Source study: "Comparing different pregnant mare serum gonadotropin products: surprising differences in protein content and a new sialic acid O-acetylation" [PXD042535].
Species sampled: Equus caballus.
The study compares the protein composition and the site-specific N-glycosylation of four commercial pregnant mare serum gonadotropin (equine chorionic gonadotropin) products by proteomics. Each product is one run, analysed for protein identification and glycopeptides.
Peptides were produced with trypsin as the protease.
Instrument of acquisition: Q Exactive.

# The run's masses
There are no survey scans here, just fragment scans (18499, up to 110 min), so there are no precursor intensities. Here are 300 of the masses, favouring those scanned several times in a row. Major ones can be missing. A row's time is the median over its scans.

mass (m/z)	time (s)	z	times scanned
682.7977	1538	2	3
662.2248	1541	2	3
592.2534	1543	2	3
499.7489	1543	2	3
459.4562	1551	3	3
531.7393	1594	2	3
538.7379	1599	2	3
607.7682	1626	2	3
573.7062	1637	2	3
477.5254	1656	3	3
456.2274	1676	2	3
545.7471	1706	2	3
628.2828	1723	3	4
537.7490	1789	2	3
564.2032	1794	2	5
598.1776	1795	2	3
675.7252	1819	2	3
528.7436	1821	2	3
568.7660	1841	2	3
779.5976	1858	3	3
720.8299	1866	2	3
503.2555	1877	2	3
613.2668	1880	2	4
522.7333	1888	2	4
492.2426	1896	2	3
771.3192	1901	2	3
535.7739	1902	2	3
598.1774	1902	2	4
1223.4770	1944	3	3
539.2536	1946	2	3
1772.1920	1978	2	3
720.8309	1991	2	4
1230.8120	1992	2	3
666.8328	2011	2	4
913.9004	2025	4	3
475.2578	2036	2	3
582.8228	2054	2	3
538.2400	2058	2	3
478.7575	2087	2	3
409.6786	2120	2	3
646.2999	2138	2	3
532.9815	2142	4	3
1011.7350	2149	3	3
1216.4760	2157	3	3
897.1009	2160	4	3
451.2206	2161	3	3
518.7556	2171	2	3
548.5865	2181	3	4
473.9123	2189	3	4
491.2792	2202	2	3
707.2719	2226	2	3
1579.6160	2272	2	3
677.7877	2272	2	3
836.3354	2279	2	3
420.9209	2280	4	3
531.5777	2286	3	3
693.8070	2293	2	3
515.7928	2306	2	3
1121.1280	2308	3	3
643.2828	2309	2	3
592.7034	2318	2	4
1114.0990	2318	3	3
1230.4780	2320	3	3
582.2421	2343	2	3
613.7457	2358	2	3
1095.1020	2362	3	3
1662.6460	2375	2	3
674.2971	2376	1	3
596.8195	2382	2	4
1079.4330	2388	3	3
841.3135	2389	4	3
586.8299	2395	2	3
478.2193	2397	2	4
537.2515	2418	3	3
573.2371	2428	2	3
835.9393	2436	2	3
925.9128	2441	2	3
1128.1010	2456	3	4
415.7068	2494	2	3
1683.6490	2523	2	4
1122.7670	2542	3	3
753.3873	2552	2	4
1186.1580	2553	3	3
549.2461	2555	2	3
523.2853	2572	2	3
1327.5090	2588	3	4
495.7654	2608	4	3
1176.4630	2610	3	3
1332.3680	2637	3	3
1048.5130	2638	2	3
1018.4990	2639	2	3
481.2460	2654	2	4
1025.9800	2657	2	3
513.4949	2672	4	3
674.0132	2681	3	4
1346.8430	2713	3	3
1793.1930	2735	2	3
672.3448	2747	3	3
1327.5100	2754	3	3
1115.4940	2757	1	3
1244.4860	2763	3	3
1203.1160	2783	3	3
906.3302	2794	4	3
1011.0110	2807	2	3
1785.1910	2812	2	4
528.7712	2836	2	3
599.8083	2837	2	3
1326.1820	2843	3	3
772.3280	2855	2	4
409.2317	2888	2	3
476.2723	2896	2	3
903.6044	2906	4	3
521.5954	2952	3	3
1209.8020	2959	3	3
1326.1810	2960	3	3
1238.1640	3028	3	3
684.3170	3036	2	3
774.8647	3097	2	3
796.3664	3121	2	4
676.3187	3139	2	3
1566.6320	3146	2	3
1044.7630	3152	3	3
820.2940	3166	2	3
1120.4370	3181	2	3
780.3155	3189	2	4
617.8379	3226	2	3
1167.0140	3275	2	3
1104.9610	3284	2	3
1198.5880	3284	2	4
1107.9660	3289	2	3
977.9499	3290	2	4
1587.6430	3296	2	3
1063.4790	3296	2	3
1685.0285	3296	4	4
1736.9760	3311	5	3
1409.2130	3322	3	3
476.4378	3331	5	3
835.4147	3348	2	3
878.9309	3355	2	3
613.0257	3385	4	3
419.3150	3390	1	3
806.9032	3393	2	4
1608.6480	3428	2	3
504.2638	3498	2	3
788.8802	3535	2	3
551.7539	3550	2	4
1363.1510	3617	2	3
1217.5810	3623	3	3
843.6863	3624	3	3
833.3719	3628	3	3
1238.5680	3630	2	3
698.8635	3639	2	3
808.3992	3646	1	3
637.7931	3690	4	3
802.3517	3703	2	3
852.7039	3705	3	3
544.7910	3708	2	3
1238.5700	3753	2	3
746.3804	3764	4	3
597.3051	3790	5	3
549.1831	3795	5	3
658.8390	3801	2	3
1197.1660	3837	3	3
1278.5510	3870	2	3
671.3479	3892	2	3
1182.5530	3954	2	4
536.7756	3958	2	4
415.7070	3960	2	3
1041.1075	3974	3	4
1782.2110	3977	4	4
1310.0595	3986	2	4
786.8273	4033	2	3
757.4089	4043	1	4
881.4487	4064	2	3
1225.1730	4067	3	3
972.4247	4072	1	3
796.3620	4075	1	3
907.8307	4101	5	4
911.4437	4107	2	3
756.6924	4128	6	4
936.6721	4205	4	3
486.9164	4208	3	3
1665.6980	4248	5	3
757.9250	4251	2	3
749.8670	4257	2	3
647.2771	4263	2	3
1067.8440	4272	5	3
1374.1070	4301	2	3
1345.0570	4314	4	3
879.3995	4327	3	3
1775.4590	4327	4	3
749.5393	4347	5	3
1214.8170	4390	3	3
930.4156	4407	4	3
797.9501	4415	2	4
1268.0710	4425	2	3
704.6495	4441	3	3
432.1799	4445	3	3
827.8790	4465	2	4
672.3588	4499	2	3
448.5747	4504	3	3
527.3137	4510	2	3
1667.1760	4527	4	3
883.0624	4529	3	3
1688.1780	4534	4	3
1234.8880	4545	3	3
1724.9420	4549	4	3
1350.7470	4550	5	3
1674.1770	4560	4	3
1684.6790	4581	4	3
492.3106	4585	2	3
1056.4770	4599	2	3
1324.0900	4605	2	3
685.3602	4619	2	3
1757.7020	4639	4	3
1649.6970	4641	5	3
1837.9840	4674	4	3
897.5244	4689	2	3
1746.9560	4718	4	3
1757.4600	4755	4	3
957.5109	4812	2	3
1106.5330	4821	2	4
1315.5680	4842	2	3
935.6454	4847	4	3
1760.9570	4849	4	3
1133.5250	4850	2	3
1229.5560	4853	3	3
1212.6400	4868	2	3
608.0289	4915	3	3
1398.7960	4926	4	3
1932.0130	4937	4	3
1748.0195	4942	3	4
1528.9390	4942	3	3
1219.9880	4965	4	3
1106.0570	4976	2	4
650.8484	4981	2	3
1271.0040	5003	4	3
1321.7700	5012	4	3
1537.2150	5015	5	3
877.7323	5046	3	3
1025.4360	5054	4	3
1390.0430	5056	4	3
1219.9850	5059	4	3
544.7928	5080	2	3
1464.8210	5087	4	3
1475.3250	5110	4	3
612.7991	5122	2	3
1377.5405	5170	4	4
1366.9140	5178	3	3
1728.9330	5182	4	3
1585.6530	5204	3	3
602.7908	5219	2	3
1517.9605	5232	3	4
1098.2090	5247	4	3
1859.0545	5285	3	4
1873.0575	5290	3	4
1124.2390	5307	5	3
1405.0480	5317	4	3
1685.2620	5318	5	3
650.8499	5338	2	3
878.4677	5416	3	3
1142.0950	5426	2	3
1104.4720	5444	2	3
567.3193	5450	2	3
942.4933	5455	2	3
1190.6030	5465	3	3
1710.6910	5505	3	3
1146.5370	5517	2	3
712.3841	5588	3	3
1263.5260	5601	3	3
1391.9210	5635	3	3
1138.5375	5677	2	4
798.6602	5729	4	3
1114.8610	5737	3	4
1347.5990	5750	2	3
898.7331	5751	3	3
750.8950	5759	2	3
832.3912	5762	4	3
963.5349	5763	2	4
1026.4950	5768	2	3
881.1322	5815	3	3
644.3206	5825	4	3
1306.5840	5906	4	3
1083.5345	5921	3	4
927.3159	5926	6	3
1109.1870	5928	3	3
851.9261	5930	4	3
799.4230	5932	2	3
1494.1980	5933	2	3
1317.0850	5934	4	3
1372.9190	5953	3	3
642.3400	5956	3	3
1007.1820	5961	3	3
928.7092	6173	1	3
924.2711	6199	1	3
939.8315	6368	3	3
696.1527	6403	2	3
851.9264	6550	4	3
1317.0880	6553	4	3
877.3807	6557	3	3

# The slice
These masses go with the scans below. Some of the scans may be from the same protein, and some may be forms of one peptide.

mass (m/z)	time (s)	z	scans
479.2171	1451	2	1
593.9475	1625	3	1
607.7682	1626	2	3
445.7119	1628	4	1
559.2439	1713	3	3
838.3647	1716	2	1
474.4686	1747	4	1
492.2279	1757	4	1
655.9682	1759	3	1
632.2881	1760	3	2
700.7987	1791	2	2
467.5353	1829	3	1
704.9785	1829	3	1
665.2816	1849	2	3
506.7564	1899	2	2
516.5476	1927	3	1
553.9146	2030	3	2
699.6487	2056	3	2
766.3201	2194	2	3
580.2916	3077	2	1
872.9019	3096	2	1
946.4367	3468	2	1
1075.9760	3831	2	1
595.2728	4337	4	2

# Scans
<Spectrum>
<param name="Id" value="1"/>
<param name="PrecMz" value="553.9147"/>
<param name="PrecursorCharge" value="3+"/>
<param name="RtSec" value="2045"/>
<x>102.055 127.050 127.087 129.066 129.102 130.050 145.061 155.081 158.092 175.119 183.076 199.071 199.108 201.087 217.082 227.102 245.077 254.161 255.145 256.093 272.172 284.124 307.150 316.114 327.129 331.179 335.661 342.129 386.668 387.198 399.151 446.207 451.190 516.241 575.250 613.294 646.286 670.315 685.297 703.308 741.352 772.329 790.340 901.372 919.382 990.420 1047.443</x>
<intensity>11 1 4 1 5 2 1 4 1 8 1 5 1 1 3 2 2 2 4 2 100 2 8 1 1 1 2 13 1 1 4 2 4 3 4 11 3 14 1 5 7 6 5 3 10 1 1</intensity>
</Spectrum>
Fragment matches: 102.06 [E immonium] | 127.05 [int. GS-H2O] | 127.09 [int. GP-CO] | 129.07 [int. AG] | 145.06 [int. GS] | 155.08 [int. GP] | 158.09 [y1-NH3] | 175.12 [y1] | 183.08 [int. EA-H2O] | 199.07 [int. SE-H2O] | 199.11 [int. PE-CO] | 201.09 [int. EA] | 217.08 [int. SE] | 227.10 [int. PE] | 245.08 [int. DE] | 254.16 [y2-H2O] | 255.15 [y2-NH3] | 272.17 [y2] | 284.12 [int. GPE] | 307.15 [y5(2+)] | 316.11 [int. ADE] | 331.18 [b3] | 335.66 [y6(2+)] | 342.13 [int. PED] | 386.67 [b8-H2O(2+)] | 387.20 [y3] | 399.15 [int. GPED] | 446.21 [b4] | 451.19 [b9-H2O(2+)] | 516.24 [y4] | 575.25 [b5] | 613.29 [y5] | 646.29 [b6] | 670.32 [y6] | 685.30 [b7-H2O] | 703.31 [b7] | 741.35 [y7] | 772.33 [b8-H2O] | 790.34 [b8] | 901.37 [b9-H2O] | 919.38 [b9] | 990.42 [b10] | 1047.44 [b11]
Plausible peptides:
- KMADEAGSEAGPEDPR	firm, 99%
Protein: Fibrinogen alpha chain (FGA, A0A3Q2HTG2)

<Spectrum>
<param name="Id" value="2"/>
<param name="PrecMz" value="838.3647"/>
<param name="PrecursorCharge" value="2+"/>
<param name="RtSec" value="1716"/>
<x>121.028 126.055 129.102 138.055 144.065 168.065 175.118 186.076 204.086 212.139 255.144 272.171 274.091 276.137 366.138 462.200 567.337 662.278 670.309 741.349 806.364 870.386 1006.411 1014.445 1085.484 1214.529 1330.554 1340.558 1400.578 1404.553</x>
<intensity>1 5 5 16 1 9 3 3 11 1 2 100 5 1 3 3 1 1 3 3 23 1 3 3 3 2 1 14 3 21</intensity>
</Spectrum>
Compared with scan 1, the neutral mass is about 15.99 Da heavier. The peaks in common include scan 1's y1, y2, y6 and y7. Moved by the same mass: that scan's b4 to 462.20, b6 to 662.28, b10 to 1006.41.
Fragment matches: 175.12 [y1] | 212.14 [b2-CH4SO] | 255.14 [y2-NH3] | 272.17 [y2] | 276.14 [b2] | 462.20 [b4] | 662.28 [b6] | 670.31 [y6] | 741.35 [y7] | 806.36 [parent-CH4SO(2+)] | 870.39 [y8] | 1006.41 [b10] | 1014.45 [y10] | 1085.48 [y11] | 1214.53 [y12] | 1340.56 [b14-CH4SO] | 1400.58 [y14] | 1404.55 [b14]
Plausible peptides:
- KM[+15.9949]ADEAGSEAGPEDPR	firm, 99%
Protein: Fibrinogen alpha chain (FGA, A0A3Q2HTG2)

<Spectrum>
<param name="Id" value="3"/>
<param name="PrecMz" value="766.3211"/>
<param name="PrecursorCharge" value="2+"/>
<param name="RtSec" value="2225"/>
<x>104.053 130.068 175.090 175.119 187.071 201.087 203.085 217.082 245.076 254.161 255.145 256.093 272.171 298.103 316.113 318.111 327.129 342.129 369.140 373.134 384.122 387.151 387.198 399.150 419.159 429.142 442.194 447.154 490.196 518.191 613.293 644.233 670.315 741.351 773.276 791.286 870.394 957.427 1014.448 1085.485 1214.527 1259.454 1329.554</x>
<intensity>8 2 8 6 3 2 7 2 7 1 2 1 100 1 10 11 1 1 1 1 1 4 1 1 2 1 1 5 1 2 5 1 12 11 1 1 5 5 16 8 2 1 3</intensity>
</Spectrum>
Compared with scan 1, this peptide measures about 128.09 Da lighter. The peaks in common include that scan's y1, y2, y3, y5, y6 and y7. Shifted by that mass: scan 1's b3 to 203.09 (b2 here), b4 to 318.11 (b3 here), b5 to 447.15 (b4 here), b6 to 518.19 (b5 here), b9 to 791.29 (b8 here).
Fragment matches: 104.05 [M immonium] | 175.09 [a2] | 175.12 [y1] | 187.07 [int. AD] | 201.09 [int. EA] | 203.09 [b2] | 217.08 [int. SE] | 245.08 [int. DE] | 254.16 [y2-H2O] | 255.15 [y2-NH3] | 272.17 [y2] | 298.10 [int. ADE-H2O] | 316.11 [int. ADE] | 318.11 [b3] | 342.13 [int. PED] | 373.13 [int. DEAG] | 387.15 [int. ADEA] | 387.20 [y3] | 399.15 [int. GPED] | 419.16 [a4] | 429.14 [b4-H2O] | 447.15 [b4] | 490.20 [a5] | 518.19 [b5] | 613.29 [y5] | 644.23 [b7-H2O] | 670.32 [y6] | 741.35 [y7] | 773.28 [b8-H2O] | 791.29 [b8] | 870.39 [y8] | 957.43 [y9] | 1014.45 [y10] | 1085.49 [y11] | 1214.53 [y12] | 1329.55 [y13]
Plausible peptides:
- MADEAGSEAGPEDPR	firm, 99%
Protein: Fibrinogen alpha chain (FGA, A0A3Q2HTG2)

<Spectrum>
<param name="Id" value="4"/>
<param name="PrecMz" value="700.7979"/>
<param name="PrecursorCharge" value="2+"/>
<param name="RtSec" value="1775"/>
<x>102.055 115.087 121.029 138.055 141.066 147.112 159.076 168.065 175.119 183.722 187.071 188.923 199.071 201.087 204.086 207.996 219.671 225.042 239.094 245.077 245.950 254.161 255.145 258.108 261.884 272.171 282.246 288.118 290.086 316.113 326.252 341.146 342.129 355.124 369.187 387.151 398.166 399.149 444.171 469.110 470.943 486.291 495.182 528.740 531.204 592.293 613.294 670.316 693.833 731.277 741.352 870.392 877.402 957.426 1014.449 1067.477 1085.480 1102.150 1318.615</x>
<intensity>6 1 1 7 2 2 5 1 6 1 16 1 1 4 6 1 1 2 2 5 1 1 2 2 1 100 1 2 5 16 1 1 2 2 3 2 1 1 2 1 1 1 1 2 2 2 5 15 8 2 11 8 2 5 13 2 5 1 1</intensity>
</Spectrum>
Compared with scan 3, this peptide measures about 131.05 Da lighter. Recurring here: scan 3's y2, y5, y6, y7, y8, y9, y10 and y11. Moved by the same mass: scan 3's b3 to 187.07 (b2 here), b4 to 316.11 (b3 here), b5 to 387.15 (b4 here).
Fragment matches: 102.06 [E immonium] | 159.08 [a2] | 175.12 [y1] | 187.07 [b2] | 201.09 [int. EA] | 245.08 [int. DE] | 254.16 [y2-H2O] | 255.15 [y2-NH3] | 258.11 [int. EAG] | 272.17 [y2] | 288.12 [a3] | 316.11 [b3] | 342.13 [int. PED] | 369.19 [y3-H2O] | 387.15 [b4] | 399.15 [int. GPED] | 444.17 [b5] | 531.20 [b6] | 613.29 [y5] | 670.32 [y6] | 731.28 [b8] | 741.35 [y7] | 870.39 [y8] | 957.43 [y9] | 1014.45 [y10] | 1067.48 [y11-H2O] | 1085.48 [y11]
Plausible peptides:
- ADEAGSEAGPEDPR	firm, 99%
Protein: Fibrinogen alpha chain (FGA, A0A3Q2HTG2)

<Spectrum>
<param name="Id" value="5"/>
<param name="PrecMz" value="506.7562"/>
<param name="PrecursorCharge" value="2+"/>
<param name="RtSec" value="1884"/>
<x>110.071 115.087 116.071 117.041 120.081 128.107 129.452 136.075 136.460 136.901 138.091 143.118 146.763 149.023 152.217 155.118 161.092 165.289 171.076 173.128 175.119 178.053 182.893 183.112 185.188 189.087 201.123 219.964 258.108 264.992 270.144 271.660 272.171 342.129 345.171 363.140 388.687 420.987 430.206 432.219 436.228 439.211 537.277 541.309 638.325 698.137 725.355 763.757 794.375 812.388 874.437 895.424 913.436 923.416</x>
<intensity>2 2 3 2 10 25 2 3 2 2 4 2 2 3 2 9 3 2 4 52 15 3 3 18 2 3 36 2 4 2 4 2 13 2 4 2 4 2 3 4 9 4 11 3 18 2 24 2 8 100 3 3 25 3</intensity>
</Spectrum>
Fragment matches: 120.08 [F immonium] | 161.09 [int. TS-CO] | 171.08 [int. TS-H2O] | 173.13 [a2] | 175.12 [y1] | 183.11 [b2-H2O] | 189.09 [int. TS] | 201.12 [b2] | 270.14 [b3-H2O] | 436.23 [y3] | 537.28 [y4] | 638.33 [y5] | 725.36 [y6] | 794.38 [y7-H2O] | 812.39 [y7] | 895.42 [y8-H2O] | 913.44 [y8]
Plausible peptides:
- VTSSTTFNR	firm, 99%
Protein: Fibrinogen alpha chain (FGA, A0A3Q2HTG2)

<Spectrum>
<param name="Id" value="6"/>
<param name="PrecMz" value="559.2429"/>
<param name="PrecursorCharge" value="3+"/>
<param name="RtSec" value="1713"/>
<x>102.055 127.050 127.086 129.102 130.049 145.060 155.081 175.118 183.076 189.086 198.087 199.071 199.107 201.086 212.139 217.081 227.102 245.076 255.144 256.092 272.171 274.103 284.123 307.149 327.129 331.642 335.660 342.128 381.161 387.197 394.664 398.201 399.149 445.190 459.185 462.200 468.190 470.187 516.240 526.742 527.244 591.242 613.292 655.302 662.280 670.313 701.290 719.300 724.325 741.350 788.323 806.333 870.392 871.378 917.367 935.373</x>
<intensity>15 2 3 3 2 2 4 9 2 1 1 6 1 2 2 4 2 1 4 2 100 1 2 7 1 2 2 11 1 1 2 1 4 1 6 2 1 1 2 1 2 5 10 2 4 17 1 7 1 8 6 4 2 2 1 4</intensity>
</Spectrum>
The same neutral mass as scan 2, in a different charge state and at about the same time. The peaks in common include that scan's b4, b6, y1, y2, y6, y7 and y8.
Fragment matches: 102.06 [E immonium] | 127.05 [int. GS-H2O] | 127.09 [int. GP-CO] | 145.06 [int. GS] | 155.08 [int. GP] | 175.12 [y1] | 183.08 [int. EA-H2O] | 189.09 [int. SE-CO] | 199.07 [int. SE-H2O] | 199.11 [int. PE-CO] | 201.09 [int. EA] | 212.14 [b2-CH4SO] | 217.08 [int. SE] | 227.10 [int. PE] | 245.08 [int. DE] | 255.14 [y2-NH3] | 256.09 [int. GSE-H2O] | 272.17 [y2] | 274.10 [int. GSE] | 284.12 [int. GPE] | 307.15 [y5(2+)] | 331.64 [b6(2+)] | 335.66 [y6(2+)] | 342.13 [int. PED] | 387.20 [y3] | 394.66 [b8-H2O(2+)] | 398.20 [b4-CH4SO] | 399.15 [int. GPED] | 459.19 [b9-H2O(2+)] | 462.20 [b4] | 468.19 [b9(2+)] | 516.24 [y4] | 527.24 [b5-CH4SO] | 591.24 [b5] | 613.29 [y5] | 655.30 [b7-CH4SO] | 662.28 [b6] | 670.31 [y6] | 701.29 [b7-H2O] | 719.30 [b7] | 724.33 [y7-NH3] | 741.35 [y7] | 788.32 [b8-H2O] | 806.33 [b8] | 870.39 [y8] | 871.38 [b9-CH4SO] | 917.37 [b9-H2O] | 935.37 [b9]
Plausible peptides:
- KM[+15.9949]ADEAGSEAGPEDPR	good, 90%
Protein: Fibrinogen alpha chain (FGA, A0A3Q2HTG2)

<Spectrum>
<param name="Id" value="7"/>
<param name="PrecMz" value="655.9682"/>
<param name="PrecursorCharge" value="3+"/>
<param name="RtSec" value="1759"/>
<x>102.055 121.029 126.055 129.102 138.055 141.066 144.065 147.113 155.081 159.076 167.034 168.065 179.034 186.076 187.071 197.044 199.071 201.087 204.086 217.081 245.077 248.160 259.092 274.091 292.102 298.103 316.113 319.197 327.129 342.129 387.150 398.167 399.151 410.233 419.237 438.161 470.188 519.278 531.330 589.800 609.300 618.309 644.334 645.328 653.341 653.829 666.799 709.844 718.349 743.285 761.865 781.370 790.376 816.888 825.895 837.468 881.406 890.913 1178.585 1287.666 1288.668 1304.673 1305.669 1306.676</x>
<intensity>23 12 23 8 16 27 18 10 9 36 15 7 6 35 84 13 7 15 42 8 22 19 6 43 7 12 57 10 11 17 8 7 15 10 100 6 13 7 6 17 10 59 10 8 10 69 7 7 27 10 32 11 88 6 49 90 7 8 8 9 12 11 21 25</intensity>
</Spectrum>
Against scan 4, this peptide measures about 565.30 Da heavier. Recurring here: scan 4's b2, b3 and b4. Moved by the same mass: scan 4's y2 to 837.47 (y8 here), y5 to 1178.59 (y11 here).
Fragment matches: 102.06 [E immonium] | 129.10 [y1-H2O] | 147.11 [y1] | 155.08 [int. GP] | 159.08 [a2] | 187.07 [b2] | 199.07 [int. SE-H2O] | 201.09 [int. EA] | 217.08 [int. SE] | 245.08 [int. DE] | 248.16 [y2] | 298.10 [b3-H2O] | 316.11 [b3] | 319.20 [y3] | 342.13 [int. PED] | 387.15 [b4] | 399.15 [int. GPED] | 410.23 [y8-H2O(2+)] | 419.24 [y8(2+)] | 519.28 [int. PRGAH] | 589.80 [y11(2+)] | 609.30 [y12-H2O(2+)] | 618.31 [y12(2+)] | 653.83 [y13(2+)] | 718.35 [y14(2+)] | 761.87 [y15(2+)] | 781.37 [y16-H2O(2+)] | 790.38 [y16(2+)] | 816.89 [y17-H2O(2+)] | 825.90 [y17(2+)] | 837.47 [y8] | 881.41 [y18-H2O(2+)] | 1178.59 [y11]
Plausible peptides:
- ADEAGSEAGPEDPRGAHATK	firm, 99%
Protein: Fibrinogen alpha chain (FGA, A0A3Q2HTG2)

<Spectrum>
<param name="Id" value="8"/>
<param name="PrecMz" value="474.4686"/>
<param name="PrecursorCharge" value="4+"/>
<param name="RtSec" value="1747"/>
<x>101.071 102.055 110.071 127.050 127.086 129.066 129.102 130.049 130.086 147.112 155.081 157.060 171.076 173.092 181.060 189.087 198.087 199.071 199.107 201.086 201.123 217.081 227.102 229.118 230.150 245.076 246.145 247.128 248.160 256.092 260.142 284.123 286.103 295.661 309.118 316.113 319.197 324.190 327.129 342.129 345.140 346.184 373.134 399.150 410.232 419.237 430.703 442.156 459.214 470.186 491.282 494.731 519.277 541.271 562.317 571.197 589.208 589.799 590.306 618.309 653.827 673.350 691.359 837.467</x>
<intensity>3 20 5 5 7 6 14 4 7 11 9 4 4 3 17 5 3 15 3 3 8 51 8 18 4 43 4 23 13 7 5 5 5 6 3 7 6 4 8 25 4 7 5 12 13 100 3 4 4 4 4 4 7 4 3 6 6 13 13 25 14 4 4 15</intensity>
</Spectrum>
Against scan 7, this peptide measures about 71.04 Da lighter. The peaks in common include scan 7's y1, y2, y3, y8, y8(2+), y11(2+), y12(2+) and y13(2+). Shifted by that mass: scan 7's b3 to 245.08 (b2 here), b4 to 316.11 (b3 here).
Fragment matches: 101.07 [int. AG-CO] | 102.06 [E immonium] | 110.07 [H immonium] | 127.09 [int. GP-CO] | 129.07 [int. AG] | 129.10 [y1-H2O] | 130.09 [y1-NH3] | 147.11 [y1] | 155.08 [int. GP] | 173.09 [int. AT] | 199.11 [int. PE-CO] | 201.09 [int. EA] | 217.08 [a2] | 227.10 [int. PE] | 230.15 [y2-H2O] | 245.08 [b2] | 248.16 [y2] | 284.12 [int. GPE] | 316.11 [b3] | 319.20 [y3] | 342.13 [int. PED] | 345.14 [a4] | 373.13 [b4] | 399.15 [int. GPED] | 410.23 [y8-H2O(2+)] | 419.24 [y8(2+)] | 442.16 [b5-H2O] | 519.28 [int. PRGAH] | 541.27 [y10(2+)] | 571.20 [b6-H2O] | 589.21 [b6] | 589.80 [y11(2+)] | 590.31 [y11(2+) isotope] | 618.31 [y12(2+)] | 653.83 [y13(2+)] | 837.47 [y8]
Plausible peptides:
- DEAGSEAGPEDPRGAHATK	firm, 99%
Protein: Fibrinogen alpha chain (FGA, A0A3Q2HTG2)

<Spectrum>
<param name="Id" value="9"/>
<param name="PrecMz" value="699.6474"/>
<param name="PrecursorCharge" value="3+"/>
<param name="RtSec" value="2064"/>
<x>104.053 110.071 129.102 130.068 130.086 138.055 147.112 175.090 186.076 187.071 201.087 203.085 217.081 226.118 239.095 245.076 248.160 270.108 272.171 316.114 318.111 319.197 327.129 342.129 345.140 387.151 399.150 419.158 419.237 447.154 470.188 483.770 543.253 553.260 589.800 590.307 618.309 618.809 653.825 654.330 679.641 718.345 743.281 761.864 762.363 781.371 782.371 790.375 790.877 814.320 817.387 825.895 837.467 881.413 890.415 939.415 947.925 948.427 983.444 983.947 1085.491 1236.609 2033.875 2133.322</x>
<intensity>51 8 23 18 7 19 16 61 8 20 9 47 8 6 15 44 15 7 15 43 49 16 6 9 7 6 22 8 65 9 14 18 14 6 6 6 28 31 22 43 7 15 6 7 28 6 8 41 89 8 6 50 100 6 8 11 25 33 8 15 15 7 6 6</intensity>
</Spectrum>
Compared with scan 7, the neutral mass is about 131.04 Da heavier. Recurring here: that scan's y8(2+), y11(2+), y12(2+), y13(2+), y14(2+), y15(2+), y16(2+) and y17(2+). Shifted by that mass: scan 7's b2 to 318.11 (b3 here), b3 to 447.15 (b4 here).
Fragment matches: 104.05 [M immonium] | 110.07 [H immonium] | 129.10 [y1-H2O] | 130.09 [y1-NH3] | 147.11 [y1] | 175.09 [a2] | 187.07 [int. AD] | 201.09 [int. EA] | 203.09 [b2] | 217.08 [int. SE] | 226.12 [int. AGP] | 245.08 [int. DE] | 248.16 [y2] | 316.11 [int. ADE] | 318.11 [b3] | 319.20 [y3] | 342.13 [int. PED] | 345.14 [int. EAGS] | 387.15 [int. ADEA] | 399.15 [int. GPED] | 419.16 [a4] | 419.24 [y8(2+)] | 447.15 [b4] | 589.80 [y11(2+)] | 590.31 [y11(2+) isotope] | 618.31 [y12(2+)] | 618.81 [y12(2+) isotope] | 653.83 [y13(2+)] | 718.35 [y14(2+)] | 761.86 [y15(2+)] | 781.37 [y16-H2O(2+)] | 790.38 [y16(2+)] | 817.39 [y17-NH3(2+)] | 825.90 [y17(2+)] | 837.47 [y8] | 881.41 [y18-H2O(2+)] | 890.42 [y18(2+)] | 939.42 [y19-NH3(2+)] | 947.93 [y19(2+)] | 948.43 [y19(2+) isotope] | 983.44 [y20(2+)] | 983.95 [y20(2+) isotope]
Plausible peptides:
- MADEAGSEAGPEDPRGAHATK	firm, 99%
Protein: Fibrinogen alpha chain (FGA, A0A3Q2HTG2)

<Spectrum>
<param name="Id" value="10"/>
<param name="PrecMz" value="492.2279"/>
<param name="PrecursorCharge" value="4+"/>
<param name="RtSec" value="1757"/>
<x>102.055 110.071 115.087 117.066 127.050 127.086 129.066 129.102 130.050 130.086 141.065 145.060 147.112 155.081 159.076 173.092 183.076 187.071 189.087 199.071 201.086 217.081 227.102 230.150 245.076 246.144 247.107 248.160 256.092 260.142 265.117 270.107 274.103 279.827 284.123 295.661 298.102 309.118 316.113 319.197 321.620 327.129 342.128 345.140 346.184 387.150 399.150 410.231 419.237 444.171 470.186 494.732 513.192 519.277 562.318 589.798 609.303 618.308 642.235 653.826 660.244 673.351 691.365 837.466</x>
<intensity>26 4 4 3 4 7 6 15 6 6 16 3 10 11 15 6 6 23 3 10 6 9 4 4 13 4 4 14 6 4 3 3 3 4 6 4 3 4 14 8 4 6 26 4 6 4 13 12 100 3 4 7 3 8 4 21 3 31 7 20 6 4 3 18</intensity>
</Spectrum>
The same neutral mass as scan 7, in a different charge state and at about the same time. Shared peaks include that scan's y1, y2, y3, y8, y8(2+), y11(2+), y12(2+) and y13(2+).
Fragment matches: 102.06 [E immonium] | 110.07 [H immonium] | 117.07 [int. GS-CO] | 127.05 [int. GS-H2O] | 127.09 [int. GP-CO] | 129.07 [int. AG] | 129.10 [y1-H2O] | 130.09 [y1-NH3] | 145.06 [int. GS] | 147.11 [y1] | 155.08 [int. GP] | 159.08 [a2] | 173.09 [int. AT] | 183.08 [int. EA-H2O] | 187.07 [b2] | 189.09 [int. SE-CO] | 199.07 [int. SE-H2O] | 201.09 [int. EA] | 217.08 [int. SE] | 227.10 [int. PE] | 230.15 [y2-H2O] | 245.08 [int. DE] | 248.16 [y2] | 256.09 [int. GSE-H2O] | 274.10 [int. GSE] | 279.83 [y8(3+)] | 284.12 [int. GPE] | 298.10 [b3-H2O] | 316.11 [b3] | 319.20 [y3] | 342.13 [int. PED] | 345.14 [int. EAGS] | 387.15 [b4] | 399.15 [int. GPED] | 410.23 [y8-H2O(2+)] | 419.24 [y8(2+)] | 444.17 [b5] | 513.19 [b6-H2O] | 519.28 [int. PRGAH] | 589.80 [y11(2+)] | 609.30 [y12-H2O(2+)] | 618.31 [y12(2+)] | 642.24 [b7-H2O] | 653.83 [y13(2+)] | 660.24 [b7] | 837.47 [y8]
Plausible peptides:
- ADEAGSEAGPEDPRGAHATK	firm, 99%
Protein: Fibrinogen alpha chain (FGA, A0A3Q2HTG2)

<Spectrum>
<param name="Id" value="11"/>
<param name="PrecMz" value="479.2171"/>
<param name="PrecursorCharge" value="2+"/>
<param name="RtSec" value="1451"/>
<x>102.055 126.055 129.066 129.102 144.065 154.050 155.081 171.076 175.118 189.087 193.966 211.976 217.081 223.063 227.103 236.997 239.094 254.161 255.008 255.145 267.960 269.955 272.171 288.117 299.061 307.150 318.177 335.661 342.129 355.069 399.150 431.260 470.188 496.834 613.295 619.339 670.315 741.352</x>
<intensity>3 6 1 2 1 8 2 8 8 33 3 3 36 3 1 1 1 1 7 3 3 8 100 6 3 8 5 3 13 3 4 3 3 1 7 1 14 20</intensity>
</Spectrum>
Against scan 4, the neutral mass is about 443.16 Da lighter. The peaks in common include scan 4's y1, y2, y5, y6 and y7. Moved by the same mass: scan 4's b8 to 288.12 (b3 here).
Fragment matches: 102.06 [E immonium] | 129.07 [int. AG] | 155.08 [int. GP] | 175.12 [y1] | 189.09 [a2] | 217.08 [b2] | 227.10 [int. PE] | 254.16 [y2-H2O] | 255.15 [y2-NH3] | 272.17 [y2] | 288.12 [b3] | 307.15 [y5(2+)] | 335.66 [y6(2+)] | 342.13 [int. PED] | 399.15 [int. GPED] | 613.30 [y5] | 670.32 [y6] | 741.35 [y7]
Plausible peptides:
- SEAGPEDPR	firm, 99%
Protein: Fibrinogen alpha chain (FGA, A0A3Q2HTG2)

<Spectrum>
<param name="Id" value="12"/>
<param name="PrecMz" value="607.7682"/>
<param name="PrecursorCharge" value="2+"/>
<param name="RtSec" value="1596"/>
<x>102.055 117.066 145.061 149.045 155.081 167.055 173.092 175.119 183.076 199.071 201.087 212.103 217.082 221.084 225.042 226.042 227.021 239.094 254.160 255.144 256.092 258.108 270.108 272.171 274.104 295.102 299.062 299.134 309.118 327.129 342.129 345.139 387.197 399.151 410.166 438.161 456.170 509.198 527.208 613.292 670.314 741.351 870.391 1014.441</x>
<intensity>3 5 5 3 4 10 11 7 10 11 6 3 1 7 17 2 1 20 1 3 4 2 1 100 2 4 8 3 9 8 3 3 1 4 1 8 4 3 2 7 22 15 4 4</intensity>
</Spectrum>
Compared with scan 4, the neutral mass is about 186.06 Da lighter. Shared peaks include that scan's y1, y2, y5, y6, y7, y8 and y10. Moved by the same mass: that scan's b4 to 201.09 (b2 here), b5 to 258.11 (b3 here), b6 to 345.14 (b4 here).
Fragment matches: 102.06 [a1] | 117.07 [int. GS-CO] | 145.06 [int. GS] | 155.08 [int. GP] | 173.09 [a2] | 175.12 [y1] | 183.08 [b2-H2O] | 199.07 [int. SE-H2O] | 201.09 [b2] | 217.08 [int. SE] | 254.16 [y2-H2O] | 255.14 [y2-NH3] | 256.09 [int. GSE-H2O] | 258.11 [b3] | 272.17 [y2] | 274.10 [int. GSE] | 327.13 [b4-H2O] | 342.13 [int. PED] | 345.14 [b4] | 387.20 [y3] | 399.15 [int. GPED] | 456.17 [b5-H2O] | 527.21 [b6-H2O] | 613.29 [y5] | 670.31 [y6] | 741.35 [y7] | 870.39 [y8] | 1014.44 [y10]
Plausible peptides:
- EAGSEAGPEDPR	firm, 99%
Protein: Fibrinogen alpha chain (FGA, A0A3Q2HTG2)

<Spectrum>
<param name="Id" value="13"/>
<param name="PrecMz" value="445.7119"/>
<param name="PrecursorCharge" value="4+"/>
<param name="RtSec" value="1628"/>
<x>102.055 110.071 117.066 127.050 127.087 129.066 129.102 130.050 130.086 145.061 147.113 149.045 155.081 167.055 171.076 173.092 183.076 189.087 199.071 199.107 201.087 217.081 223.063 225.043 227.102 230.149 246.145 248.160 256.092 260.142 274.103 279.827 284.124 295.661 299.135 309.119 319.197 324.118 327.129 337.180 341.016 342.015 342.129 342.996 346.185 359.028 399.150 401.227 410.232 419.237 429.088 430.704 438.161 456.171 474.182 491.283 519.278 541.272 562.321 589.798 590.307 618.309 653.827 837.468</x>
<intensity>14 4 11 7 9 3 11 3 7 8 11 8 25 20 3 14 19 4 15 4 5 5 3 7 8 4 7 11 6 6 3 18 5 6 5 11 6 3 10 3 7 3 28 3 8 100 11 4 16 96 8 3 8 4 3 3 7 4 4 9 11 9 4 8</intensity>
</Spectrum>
Compared with scan 8, the neutral mass is about 115.03 Da lighter. The peaks in common include that scan's y2, y3, y8, y8(2+), y10(2+), y11(2+), y12(2+) and y13(2+). Shifted by that mass: scan 8's b3 to 201.09 (b2 here), b6 to 474.18 (b5 here).
Fragment matches: 102.06 [a1] | 110.07 [H immonium] | 117.07 [int. GS-CO] | 127.05 [int. GS-H2O] | 127.09 [int. GP-CO] | 129.07 [int. AG] | 129.10 [y1-H2O] | 130.09 [y1-NH3] | 145.06 [int. GS] | 147.11 [y1] | 155.08 [int. GP] | 173.09 [a2] | 183.08 [b2-H2O] | 189.09 [int. SE-CO] | 199.07 [int. SE-H2O] | 199.11 [int. PE-CO] | 201.09 [b2] | 217.08 [int. SE] | 227.10 [int. PE] | 230.15 [y2-H2O] | 248.16 [y2] | 256.09 [int. GSE-H2O] | 274.10 [int. GSE] | 279.83 [y8(3+)] | 284.12 [int. GPE] | 319.20 [y3] | 324.12 [int. PED-H2O] | 327.13 [b4-H2O] | 342.13 [int. PED] | 399.15 [int. GPED] | 410.23 [y8-H2O(2+)] | 419.24 [y8(2+)] | 456.17 [b5-H2O] | 474.18 [b5] | 519.28 [int. PRGAH] | 541.27 [y10(2+)] | 589.80 [y11(2+)] | 618.31 [y12(2+)] | 653.83 [y13(2+)] | 837.47 [y8]
Plausible peptides:
- EAGSEAGPEDPRGAHATK	firm, 99%
Protein: Fibrinogen alpha chain (FGA, A0A3Q2HTG2)

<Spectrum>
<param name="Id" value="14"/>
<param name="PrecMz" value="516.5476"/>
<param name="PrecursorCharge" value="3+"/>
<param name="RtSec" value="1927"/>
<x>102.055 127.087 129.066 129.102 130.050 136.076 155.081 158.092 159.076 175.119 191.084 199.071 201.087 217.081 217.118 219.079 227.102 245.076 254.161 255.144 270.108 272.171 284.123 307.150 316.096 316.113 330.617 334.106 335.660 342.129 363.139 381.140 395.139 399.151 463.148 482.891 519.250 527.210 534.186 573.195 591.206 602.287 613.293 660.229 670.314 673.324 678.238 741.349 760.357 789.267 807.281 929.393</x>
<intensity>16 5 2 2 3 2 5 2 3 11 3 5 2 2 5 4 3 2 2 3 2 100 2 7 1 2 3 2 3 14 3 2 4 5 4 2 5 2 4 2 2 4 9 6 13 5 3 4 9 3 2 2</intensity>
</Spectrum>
Relative to scan 3, this peptide measures about 15.99 Da heavier. Shared peaks include that scan's y1, y2, y5, y6 and y7. Moved by the same mass: scan 3's b2 to 219.08, b3 to 334.11, b4 to 463.15, b5 to 534.19, b8 to 807.28.
Fragment matches: 102.06 [E immonium] | 129.07 [int. AG] | 155.08 [b2-CH4SO] | 158.09 [y1-NH3] | 175.12 [y1] | 191.08 [a2] | 199.07 [int. SE-H2O] | 201.09 [int. EA] | 217.08 [int. SE] | 219.08 [b2] | 227.10 [int. PE] | 245.08 [int. DE] | 254.16 [y2-H2O] | 255.14 [y2-NH3] | 270.11 [b3-CH4SO] | 272.17 [y2] | 284.12 [int. GPE] | 307.15 [y5(2+)] | 316.10 [b3-H2O] | 316.11 [int. ADE] | 334.11 [b3] | 335.66 [y6(2+)] | 342.13 [int. PED] | 399.15 [b4-CH4SO] | 463.15 [b4] | 527.21 [b6-CH4SO] | 534.19 [b5] | 573.20 [b6-H2O] | 591.21 [b6] | 613.29 [y5] | 660.23 [b7-H2O] | 670.31 [y6] | 678.24 [b7] | 741.35 [y7] | 789.27 [b8-H2O] | 807.28 [b8]
Plausible peptides:
- M[+15.9949]ADEAGSEAGPEDPR	firm, 99%
Protein: Fibrinogen alpha chain (FGA, A0A3Q2HTG2)

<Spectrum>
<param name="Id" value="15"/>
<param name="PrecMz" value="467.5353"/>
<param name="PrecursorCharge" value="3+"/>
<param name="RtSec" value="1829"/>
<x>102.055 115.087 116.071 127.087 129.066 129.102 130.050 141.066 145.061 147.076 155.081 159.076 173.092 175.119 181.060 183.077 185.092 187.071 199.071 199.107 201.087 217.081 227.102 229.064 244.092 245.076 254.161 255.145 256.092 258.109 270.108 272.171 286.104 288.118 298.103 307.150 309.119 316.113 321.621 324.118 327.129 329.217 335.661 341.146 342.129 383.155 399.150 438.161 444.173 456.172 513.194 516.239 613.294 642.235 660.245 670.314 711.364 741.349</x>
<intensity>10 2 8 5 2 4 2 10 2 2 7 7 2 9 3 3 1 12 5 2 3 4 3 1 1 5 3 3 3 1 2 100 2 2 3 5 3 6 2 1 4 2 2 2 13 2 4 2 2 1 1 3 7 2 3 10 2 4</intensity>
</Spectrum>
The same neutral mass as scan 4, in a different charge state. Recurring here: scan 4's b2, b3, b5, y1, y2, y5, y6 and y7.
Fragment matches: 102.06 [E immonium] | 127.09 [int. GP-CO] | 129.07 [int. AG] | 145.06 [int. GS] | 155.08 [int. GP] | 159.08 [a2] | 173.09 [int. EA-CO] | 175.12 [y1] | 183.08 [int. EA-H2O] | 187.07 [b2] | 199.07 [int. SE-H2O] | 199.11 [int. PE-CO] | 201.09 [int. EA] | 217.08 [int. SE] | 227.10 [int. PE] | 245.08 [int. DE] | 254.16 [y2-H2O] | 255.15 [y2-NH3] | 258.11 [int. EAG] | 272.17 [y2] | 288.12 [a3] | 298.10 [b3-H2O] | 307.15 [y5(2+)] | 316.11 [b3] | 324.12 [int. PED-H2O] | 335.66 [y6(2+)] | 342.13 [int. PED] | 399.15 [int. GPED] | 444.17 [b5] | 513.19 [b6-H2O] | 516.24 [y4] | 613.29 [y5] | 642.24 [b7-H2O] | 660.25 [b7] | 670.31 [y6] | 741.35 [y7]
Plausible peptides:
- ADEAGSEAGPEDPR	firm, 99%
Protein: Fibrinogen alpha chain (FGA, A0A3Q2HTG2)

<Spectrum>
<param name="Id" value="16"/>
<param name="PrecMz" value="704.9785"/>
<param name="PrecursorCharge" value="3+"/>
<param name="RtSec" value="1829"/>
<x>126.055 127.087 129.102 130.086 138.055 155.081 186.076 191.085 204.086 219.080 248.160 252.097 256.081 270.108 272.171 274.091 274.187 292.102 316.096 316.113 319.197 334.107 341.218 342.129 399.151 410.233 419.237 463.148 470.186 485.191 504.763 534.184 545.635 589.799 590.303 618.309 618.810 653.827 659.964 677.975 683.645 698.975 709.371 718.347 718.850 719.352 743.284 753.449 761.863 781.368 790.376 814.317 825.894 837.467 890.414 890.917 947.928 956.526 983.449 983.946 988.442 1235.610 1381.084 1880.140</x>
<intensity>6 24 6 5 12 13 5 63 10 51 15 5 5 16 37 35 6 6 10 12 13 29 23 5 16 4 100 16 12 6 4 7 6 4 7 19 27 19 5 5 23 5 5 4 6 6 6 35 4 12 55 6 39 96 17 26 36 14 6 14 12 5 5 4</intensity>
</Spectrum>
Against scan 9, the neutral mass is about 15.99 Da heavier. Recurring here: that scan's y13(2+), y14(2+), y15(2+), y16(2+), y17(2+), y18(2+), y19(2+) and y20(2+). Moved by the same mass: that scan's b2 to 219.08, b3 to 334.11, b4 to 463.15.
Fragment matches: 129.10 [y1-H2O] | 130.09 [y1-NH3] | 155.08 [b2-CH4SO] | 191.09 [a2] | 219.08 [b2] | 248.16 [y2] | 270.11 [b3-CH4SO] | 316.10 [b3-H2O] | 316.11 [int. ADE] | 319.20 [y3] | 334.11 [b3] | 342.13 [int. PED] | 399.15 [b4-CH4SO] | 410.23 [y8-H2O(2+)] | 419.24 [y8(2+)] | 463.15 [b4] | 470.19 [b5-CH4SO] | 534.18 [b5] | 589.80 [y11(2+)] | 618.31 [y12(2+)] | 618.81 [y12(2+) isotope] | 653.83 [y13(2+)] | 683.65 [parent-CH4SO(3+)] | 698.98 [parent-H2O(3+)] | 718.35 [y14(2+)] | 718.85 [y14(2+) isotope] | 719.35 [y14(2+) 2nd isotope] | 743.28 [b8-CH4SO] | 761.86 [y15(2+)] | 781.37 [y16-H2O(2+)] | 790.38 [y16(2+)] | 814.32 [b9-CH4SO] | 825.89 [y17(2+)] | 837.47 [y8] | 890.41 [y18(2+)] | 890.92 [y18(2+) isotope] | 947.93 [y19(2+)] | 983.45 [y20(2+)] | 1235.61 [y12]
Plausible peptides:
- M[+15.9949]ADEAGSEAGPEDPRGAHATK	firm, 99%
Protein: Fibrinogen alpha chain (FGA, A0A3Q2HTG2)

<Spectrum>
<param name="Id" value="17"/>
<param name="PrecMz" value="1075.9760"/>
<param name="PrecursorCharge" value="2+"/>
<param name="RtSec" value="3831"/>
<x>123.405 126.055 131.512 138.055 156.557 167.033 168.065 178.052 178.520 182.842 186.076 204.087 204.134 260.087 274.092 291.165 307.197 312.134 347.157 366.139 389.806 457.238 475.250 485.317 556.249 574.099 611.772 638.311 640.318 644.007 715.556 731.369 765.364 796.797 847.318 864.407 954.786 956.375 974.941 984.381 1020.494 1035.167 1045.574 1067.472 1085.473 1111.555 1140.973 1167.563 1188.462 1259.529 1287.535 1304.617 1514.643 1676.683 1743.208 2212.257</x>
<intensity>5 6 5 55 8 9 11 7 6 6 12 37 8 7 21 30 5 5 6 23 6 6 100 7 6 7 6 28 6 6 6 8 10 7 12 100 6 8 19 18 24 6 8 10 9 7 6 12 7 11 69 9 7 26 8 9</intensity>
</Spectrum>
Fragment matches: 204.13 [y2] | 260.09 [b3] | 291.17 [y3] | 457.24 [y5-H2O] | 475.25 [y5] | 638.31 [y6] | 847.32 [b8] | 864.41 [y8] | 956.38 [a9] | 974.94 [y18(2+)] | 984.38 [b9] | 1020.49 [y10] | 1167.56 [y11] | 1188.46 [b11] | 1287.54 [b12] | 1304.62 [y12] | 1676.68 [b15]
Plausible peptides:
- SDGFTDSHHFGVPEYPSSGK	firm, 99%
Protein: Fibrinogen alpha chain (FGA, A0A3Q2HTG2)

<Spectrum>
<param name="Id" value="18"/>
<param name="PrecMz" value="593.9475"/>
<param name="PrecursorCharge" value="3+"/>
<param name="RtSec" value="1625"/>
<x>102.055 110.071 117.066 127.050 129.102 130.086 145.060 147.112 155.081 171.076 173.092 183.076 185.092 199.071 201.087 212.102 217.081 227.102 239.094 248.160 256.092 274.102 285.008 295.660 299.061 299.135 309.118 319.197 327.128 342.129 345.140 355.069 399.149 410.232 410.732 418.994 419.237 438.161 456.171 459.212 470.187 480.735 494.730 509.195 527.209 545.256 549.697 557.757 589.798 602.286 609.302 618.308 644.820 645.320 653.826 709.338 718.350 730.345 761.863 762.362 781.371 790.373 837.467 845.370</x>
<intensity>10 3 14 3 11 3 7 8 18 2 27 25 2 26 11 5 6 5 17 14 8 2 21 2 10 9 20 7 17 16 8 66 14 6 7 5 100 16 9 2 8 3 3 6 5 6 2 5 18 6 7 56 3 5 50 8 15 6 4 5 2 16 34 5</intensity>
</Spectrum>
Same neutral mass as scan 13, in a different charge state and at about the same time. Shared peaks include that scan's y1, y2, y3, y8, y8(2+), y11(2+), y12(2+) and y13(2+).
Fragment matches: 102.06 [a1] | 110.07 [H immonium] | 117.07 [int. GS-CO] | 127.05 [int. GS-H2O] | 129.10 [y1-H2O] | 130.09 [y1-NH3] | 145.06 [int. GS] | 147.11 [y1] | 155.08 [int. GP] | 173.09 [a2] | 183.08 [b2-H2O] | 199.07 [int. SE-H2O] | 201.09 [b2] | 217.08 [int. SE] | 227.10 [int. PE] | 248.16 [y2] | 256.09 [int. GSE-H2O] | 274.10 [int. GSE] | 319.20 [y3] | 327.13 [b4-H2O] | 342.13 [int. PED] | 345.14 [b4] | 399.15 [int. GPED] | 410.23 [y8-H2O(2+)] | 419.24 [y8(2+)] | 456.17 [b5-H2O] | 527.21 [b6-H2O] | 589.80 [y11(2+)] | 609.30 [y12-H2O(2+)] | 618.31 [y12(2+)] | 644.82 [y13-H2O(2+)] | 653.83 [y13(2+)] | 709.34 [y14-H2O(2+)] | 718.35 [y14(2+)] | 761.86 [y15(2+)] | 762.36 [y15(2+) isotope] | 781.37 [y16-H2O(2+)] | 790.37 [y16(2+)] | 837.47 [y8]
Plausible peptides:
- EAGSEAGPEDPRGAHATK	firm, 99%
Protein: Fibrinogen alpha chain (FGA, A0A3Q2HTG2)

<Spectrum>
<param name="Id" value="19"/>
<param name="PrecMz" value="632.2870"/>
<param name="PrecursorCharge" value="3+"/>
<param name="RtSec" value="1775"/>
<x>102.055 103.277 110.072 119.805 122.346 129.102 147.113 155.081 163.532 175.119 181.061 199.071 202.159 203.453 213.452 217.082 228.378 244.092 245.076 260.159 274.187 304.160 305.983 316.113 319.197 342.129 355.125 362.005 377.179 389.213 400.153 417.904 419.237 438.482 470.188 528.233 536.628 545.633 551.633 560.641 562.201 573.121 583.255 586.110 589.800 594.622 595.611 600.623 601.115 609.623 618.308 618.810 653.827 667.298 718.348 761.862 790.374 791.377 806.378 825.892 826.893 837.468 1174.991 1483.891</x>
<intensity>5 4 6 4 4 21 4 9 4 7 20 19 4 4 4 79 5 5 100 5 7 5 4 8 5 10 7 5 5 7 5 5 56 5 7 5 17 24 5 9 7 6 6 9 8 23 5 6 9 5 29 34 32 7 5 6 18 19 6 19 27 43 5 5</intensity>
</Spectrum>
The same neutral mass as scan 8, at another charge and at about the same time. Shared peaks include scan 8's b3, y1, y3, y8, y8(2+), y11(2+), y12(2+) and y13(2+).
Fragment matches: 102.06 [E immonium] | 110.07 [H immonium] | 129.10 [y1-H2O] | 147.11 [y1] | 155.08 [int. GP] | 217.08 [a2] | 245.08 [b2] | 316.11 [b3] | 319.20 [y3] | 342.13 [int. PED] | 355.13 [b4-H2O] | 419.24 [y8(2+)] | 589.80 [y11(2+)] | 618.31 [y12(2+)] | 618.81 [y12(2+) isotope] | 653.83 [y13(2+)] | 718.35 [y14(2+)] | 761.86 [y15(2+)] | 790.37 [y16(2+)] | 825.89 [y17(2+)] | 837.47 [y8]
Plausible peptides:
- DEAGSEAGPEDPRGAHATK	firm, 99%
Protein: Fibrinogen alpha chain (FGA, A0A3Q2HTG2)

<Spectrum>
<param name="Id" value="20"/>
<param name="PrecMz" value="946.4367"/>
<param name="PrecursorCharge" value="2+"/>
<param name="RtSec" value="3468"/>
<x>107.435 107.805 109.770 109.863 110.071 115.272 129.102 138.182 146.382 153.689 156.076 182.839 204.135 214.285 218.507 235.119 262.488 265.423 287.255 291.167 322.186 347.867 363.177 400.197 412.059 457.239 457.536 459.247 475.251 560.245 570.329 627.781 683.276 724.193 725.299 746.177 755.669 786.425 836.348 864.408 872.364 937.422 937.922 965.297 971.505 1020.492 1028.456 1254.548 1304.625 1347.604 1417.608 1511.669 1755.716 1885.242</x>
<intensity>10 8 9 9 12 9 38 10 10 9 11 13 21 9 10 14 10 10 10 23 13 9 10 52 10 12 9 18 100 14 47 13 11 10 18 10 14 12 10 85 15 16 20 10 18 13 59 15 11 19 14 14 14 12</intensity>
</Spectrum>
Relative to scan 17, the neutral mass is about 259.08 Da lighter. The peaks in common include scan 17's y2, y3, y5, y8, y10 and y12. Moved by the same mass: scan 17's b9 to 725.30 (b6 here), b12 to 1028.46 (b9 here), b15 to 1417.61 (b12 here).
Fragment matches: 110.07 [H immonium] | 129.10 [y1-H2O] | 204.14 [y2] | 291.17 [y3] | 457.24 [y5-H2O] | 475.25 [y5] | 627.78 [b11(2+)] | 725.30 [b6] | 864.41 [y8] | 872.36 [b7] | 937.42 [parent-H2O(2+)] | 937.92 [parent-NH3(2+)] | 1020.49 [y10] | 1028.46 [b9] | 1254.55 [b11] | 1304.63 [y12] | 1417.61 [b12] | 1511.67 [y14-NH3]
Plausible peptides:
- FTDSHHFGVPEYPSSGK	firm, 99%
Protein: Fibrinogen alpha chain (FGA, A0A3Q2HTG2)

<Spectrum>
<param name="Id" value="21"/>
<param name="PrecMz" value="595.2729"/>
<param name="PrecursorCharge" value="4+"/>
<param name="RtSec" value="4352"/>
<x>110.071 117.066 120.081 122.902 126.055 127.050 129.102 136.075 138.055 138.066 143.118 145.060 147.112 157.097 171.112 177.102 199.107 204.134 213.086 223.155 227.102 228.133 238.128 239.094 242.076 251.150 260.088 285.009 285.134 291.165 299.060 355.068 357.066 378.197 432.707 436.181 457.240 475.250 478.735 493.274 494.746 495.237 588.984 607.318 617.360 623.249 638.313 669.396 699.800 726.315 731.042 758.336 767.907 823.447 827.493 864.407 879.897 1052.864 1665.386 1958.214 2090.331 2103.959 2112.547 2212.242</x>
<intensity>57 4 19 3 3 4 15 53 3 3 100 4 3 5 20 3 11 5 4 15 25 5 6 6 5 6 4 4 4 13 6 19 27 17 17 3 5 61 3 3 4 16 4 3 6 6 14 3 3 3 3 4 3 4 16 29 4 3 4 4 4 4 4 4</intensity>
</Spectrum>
Relative to scan 17, this peptide measures about 227.13 Da heavier. Shared peaks include scan 17's y2, y3, y5, y6 and y8.
Fragment matches: 110.07 [H immonium] | 117.07 [int. GS-CO] | 120.08 [F immonium] | 127.05 [int. GS-H2O] | 129.10 [y1-H2O] | 136.08 [Y immonium] | 143.12 [a2] | 145.06 [int. GS] | 147.11 [y1] | 157.10 [int. GV] | 171.11 [b2] | 199.11 [int. PE-CO] | 204.13 [y2] | 227.10 [int. PE] | 228.13 [b3] | 238.13 [y5(2+)] | 242.08 [int. GSD-H2O] | 260.09 [int. GSD] | 285.13 [int. HF] | 291.17 [y3] | 378.20 [y4] | 432.71 [y8(2+)] | 457.24 [y5-H2O] | 475.25 [y5] | 638.31 [y6] | 864.41 [y8]
Plausible peptides:
- GLGSDGFTDSHHFGVPEYPSSGK	good, 90%
Protein: Fibrinogen alpha chain (FGA, A0A3Q2HTG2)

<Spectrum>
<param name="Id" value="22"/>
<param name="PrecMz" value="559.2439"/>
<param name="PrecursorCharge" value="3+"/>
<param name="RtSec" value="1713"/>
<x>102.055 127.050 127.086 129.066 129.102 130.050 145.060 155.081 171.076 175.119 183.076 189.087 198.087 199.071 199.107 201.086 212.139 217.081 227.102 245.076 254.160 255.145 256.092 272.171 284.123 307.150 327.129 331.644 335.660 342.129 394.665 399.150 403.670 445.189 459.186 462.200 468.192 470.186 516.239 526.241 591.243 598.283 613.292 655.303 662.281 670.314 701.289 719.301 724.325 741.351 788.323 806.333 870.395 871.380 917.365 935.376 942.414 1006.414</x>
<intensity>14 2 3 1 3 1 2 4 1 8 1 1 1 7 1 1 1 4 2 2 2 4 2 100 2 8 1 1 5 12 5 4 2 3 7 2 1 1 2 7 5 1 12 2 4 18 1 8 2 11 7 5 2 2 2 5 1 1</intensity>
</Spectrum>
Same precursor as scan 6 and at about the same time. Shared peaks include that scan's y2, y4, y5, y5(2+), y6, y6(2+), y7 and y8.
Fragment matches: 102.06 [E immonium] | 127.05 [int. GS-H2O] | 127.09 [int. GP-CO] | 129.07 [int. AG] | 145.06 [int. GS] | 155.08 [int. GP] | 175.12 [y1] | 183.08 [int. EA-H2O] | 189.09 [int. SE-CO] | 199.07 [int. SE-H2O] | 199.11 [int. PE-CO] | 201.09 [int. EA] | 212.14 [b2-CH4SO] | 217.08 [int. SE] | 227.10 [int. PE] | 245.08 [int. DE] | 254.16 [y2-H2O] | 255.15 [y2-NH3] | 272.17 [y2] | 284.12 [int. GPE] | 307.15 [y5(2+)] | 331.64 [b6(2+)] | 335.66 [y6(2+)] | 342.13 [int. PED] | 394.67 [b8-H2O(2+)] | 399.15 [int. GPED] | 403.67 [b8(2+)] | 459.19 [b9-H2O(2+)] | 462.20 [b4] | 468.19 [b9(2+)] | 516.24 [y4] | 591.24 [b5] | 598.28 [b6-CH4SO] | 613.29 [y5] | 655.30 [b7-CH4SO] | 662.28 [b6] | 670.31 [y6] | 701.29 [b7-H2O] | 719.30 [b7] | 724.33 [y7-NH3] | 741.35 [y7] | 788.32 [b8-H2O] | 806.33 [b8] | 870.40 [y8] | 871.38 [b9-CH4SO] | 917.37 [b9-H2O] | 935.38 [b9] | 942.41 [b10-CH4SO] | 1006.41 [b10]
Plausible peptides:
- KM[+15.9949]ADEAGSEAGPEDPR	firm, 99%
Protein: Fibrinogen alpha chain (FGA, A0A3Q2HTG2)

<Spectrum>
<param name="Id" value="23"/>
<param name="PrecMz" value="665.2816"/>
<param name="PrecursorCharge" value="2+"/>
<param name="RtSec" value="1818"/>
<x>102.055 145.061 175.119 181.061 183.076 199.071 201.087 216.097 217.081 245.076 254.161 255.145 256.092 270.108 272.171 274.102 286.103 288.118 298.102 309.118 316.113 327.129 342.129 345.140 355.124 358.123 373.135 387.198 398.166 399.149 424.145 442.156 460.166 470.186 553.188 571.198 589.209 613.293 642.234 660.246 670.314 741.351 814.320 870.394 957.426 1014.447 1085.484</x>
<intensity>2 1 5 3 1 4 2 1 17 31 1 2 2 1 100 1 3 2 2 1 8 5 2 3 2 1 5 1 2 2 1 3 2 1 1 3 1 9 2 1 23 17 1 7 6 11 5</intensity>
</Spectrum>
Compared with scan 4, this peptide measures about 71.03 Da lighter. The peaks in common include that scan's y2, y5, y6, y7, y8, y9, y10 and y11. Shifted by that mass: scan 4's b3 to 245.08 (b2 here), b4 to 316.11 (b3 here), b5 to 373.14 (b4 here), b6 to 460.17 (b5 here), b8 to 660.25 (b7 here).
Fragment matches: 102.06 [E immonium] | 145.06 [int. GS] | 175.12 [y1] | 183.08 [int. EA-H2O] | 201.09 [int. EA] | 216.10 [int. AGS] | 217.08 [a2] | 245.08 [b2] | 254.16 [y2-H2O] | 255.15 [y2-NH3] | 256.09 [int. GSE-H2O] | 272.17 [y2] | 274.10 [int. GSE] | 288.12 [a3] | 298.10 [b3-H2O] | 316.11 [b3] | 342.13 [int. PED] | 345.14 [a4] | 355.12 [b4-H2O] | 373.14 [b4] | 387.20 [y3] | 399.15 [int. GPED] | 442.16 [b5-H2O] | 460.17 [b5] | 571.20 [b6-H2O] | 589.21 [b6] | 613.29 [y5] | 642.23 [b7-H2O] | 660.25 [b7] | 670.31 [y6] | 741.35 [y7] | 814.32 [b9] | 870.39 [y8] | 957.43 [y9] | 1014.45 [y10] | 1085.48 [y11]
Plausible peptides:
- DEAGSEAGPEDPR	firm, 99%
Protein: Fibrinogen alpha chain (FGA, A0A3Q2HTG2)

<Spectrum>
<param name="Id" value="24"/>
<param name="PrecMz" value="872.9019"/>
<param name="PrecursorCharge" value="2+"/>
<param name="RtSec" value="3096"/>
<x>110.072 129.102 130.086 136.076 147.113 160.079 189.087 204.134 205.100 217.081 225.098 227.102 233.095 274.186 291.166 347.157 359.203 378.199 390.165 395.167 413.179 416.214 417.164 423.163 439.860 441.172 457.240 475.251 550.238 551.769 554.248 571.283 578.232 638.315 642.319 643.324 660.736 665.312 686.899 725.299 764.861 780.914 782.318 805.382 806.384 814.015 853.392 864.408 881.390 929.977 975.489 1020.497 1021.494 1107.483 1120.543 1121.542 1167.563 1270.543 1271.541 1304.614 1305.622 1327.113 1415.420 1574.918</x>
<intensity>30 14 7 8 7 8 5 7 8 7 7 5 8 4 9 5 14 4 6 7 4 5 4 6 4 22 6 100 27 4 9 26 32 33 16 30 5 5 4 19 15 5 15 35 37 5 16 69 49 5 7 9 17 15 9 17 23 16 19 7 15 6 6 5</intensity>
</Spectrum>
Relative to scan 20, the neutral mass is about 147.07 Da lighter. Shared peaks include scan 20's y2, y3, y5, y8, y10 and y12. Moved by the same mass, divided by the ion's charge: scan 20's b6 to 578.23 (b5 here), b7 to 725.30 (b6 here), b9 to 881.39 (b8 here), b11 to 1107.48 (b10 here), b11(2+) to 554.25 (b10(2+) here).
Fragment matches: 110.07 [H immonium] | 129.10 [y1-H2O] | 130.09 [y1-NH3] | 136.08 [Y immonium] | 147.11 [y1] | 189.09 [a2] | 204.13 [y2] | 217.08 [b2] | 225.10 [int. SH] | 227.10 [int. PE] | 291.17 [y3] | 378.20 [y4] | 390.17 [int. PEY] | 413.18 [a4] | 423.16 [b4-H2O] | 441.17 [b4] | 457.24 [y5-H2O] | 475.25 [y5] | 550.24 [a5] | 554.25 [b10(2+)] | 578.23 [b5] | 638.32 [y6] | 725.30 [b6] | 764.86 [y14(2+)] | 782.32 [b7] | 853.39 [a8] | 864.41 [y8] | 881.39 [b8] | 1020.50 [y10] | 1107.48 [b10] | 1167.56 [y11] | 1270.54 [b11] | 1271.54 [b11 isotope] | 1304.61 [y12]
Plausible peptides:
- TDSHHFGVPEYPSSGK	firm, 99%
Protein: Fibrinogen alpha chain (FGA, A0A3Q2HTG2)

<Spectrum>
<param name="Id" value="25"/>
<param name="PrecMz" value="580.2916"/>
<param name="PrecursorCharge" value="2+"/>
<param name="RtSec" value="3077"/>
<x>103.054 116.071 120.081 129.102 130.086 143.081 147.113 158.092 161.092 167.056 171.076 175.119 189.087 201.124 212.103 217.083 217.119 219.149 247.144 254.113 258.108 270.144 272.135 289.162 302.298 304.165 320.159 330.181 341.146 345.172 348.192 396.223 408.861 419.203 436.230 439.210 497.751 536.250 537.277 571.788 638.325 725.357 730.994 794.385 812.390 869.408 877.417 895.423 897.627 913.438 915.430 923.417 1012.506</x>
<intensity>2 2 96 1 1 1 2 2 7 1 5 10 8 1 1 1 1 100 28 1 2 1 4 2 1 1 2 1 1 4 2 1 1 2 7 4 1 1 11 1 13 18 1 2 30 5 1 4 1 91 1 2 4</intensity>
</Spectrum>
Relative to scan 5, this peptide measures about 147.07 Da heavier. Recurring here: that scan's y1, y3, y4, y5, y6, y7 and y8. Moved by the same mass: scan 5's b2 to 348.19 (b3 here).
Fragment matches: 120.08 [F immonium] | 158.09 [y1-NH3] | 161.09 [int. TS-CO] | 171.08 [int. TS-H2O] | 175.12 [y1] | 189.09 [int. TS] | 201.12 [int. VT] | 219.15 [a2] | 247.14 [b2] | 272.14 [y2-NH3] | 289.16 [y2] | 330.18 [b3-H2O] | 348.19 [b3] | 419.20 [y3-NH3] | 436.23 [y3] | 497.75 [y9-H2O(2+)] | 537.28 [y4] | 638.33 [y5] | 725.36 [y6] | 794.39 [y7-H2O] | 812.39 [y7] | 895.42 [y8-H2O] | 913.44 [y8] | 1012.51 [y9]
Plausible peptides:
- FVTSSTTFNR	firm, 99%
Protein: Fibrinogen alpha chain (FGA, A0A3Q2HTG2)

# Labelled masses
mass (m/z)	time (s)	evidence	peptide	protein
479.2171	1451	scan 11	SEAGPEDPR	FGA
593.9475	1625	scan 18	EAGSEAGPEDPRGAHATK	FGA
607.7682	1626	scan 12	EAGSEAGPEDPR	FGA
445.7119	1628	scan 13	EAGSEAGPEDPRGAHATK	FGA
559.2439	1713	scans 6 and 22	KM[+15.9949]ADEAGSEAGPEDPR	FGA
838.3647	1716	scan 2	KM[+15.9949]ADEAGSEAGPEDPR	FGA
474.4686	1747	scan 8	DEAGSEAGPEDPRGAHATK	FGA
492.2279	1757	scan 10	ADEAGSEAGPEDPRGAHATK	FGA
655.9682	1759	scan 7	ADEAGSEAGPEDPRGAHATK	FGA
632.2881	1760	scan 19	DEAGSEAGPEDPRGAHATK	FGA
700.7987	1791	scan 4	ADEAGSEAGPEDPR	FGA
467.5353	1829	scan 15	ADEAGSEAGPEDPR	FGA
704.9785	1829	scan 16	M[+15.9949]ADEAGSEAGPEDPRGAHATK	FGA
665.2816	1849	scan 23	DEAGSEAGPEDPR	FGA
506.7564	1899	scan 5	VTSSTTFNR	FGA
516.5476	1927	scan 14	M[+15.9949]ADEAGSEAGPEDPR	FGA
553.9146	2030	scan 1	KMADEAGSEAGPEDPR	FGA
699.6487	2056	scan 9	MADEAGSEAGPEDPRGAHATK	FGA
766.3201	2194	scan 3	MADEAGSEAGPEDPR	FGA
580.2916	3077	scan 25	FVTSSTTFNR	FGA
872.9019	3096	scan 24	TDSHHFGVPEYPSSGK	FGA
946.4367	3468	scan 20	FTDSHHFGVPEYPSSGK	FGA
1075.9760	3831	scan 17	SDGFTDSHHFGVPEYPSSGK	FGA
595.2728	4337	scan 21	GLGSDGFTDSHHFGVPEYPSSGK	FGA

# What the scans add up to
- Scans 1, 2, 3, 4, 5, 6, 7, 8, 9, 10, 11, 12, 13, 14, 15, 16, 17, 18, 19, 20, 21, 22, 23, 24 and 25: 16 peptides of Fibrinogen alpha chain (FGA, A0A3Q2HTG2). These scans cover residues 640-662, 670-679 and 688-709 of its 733 residues.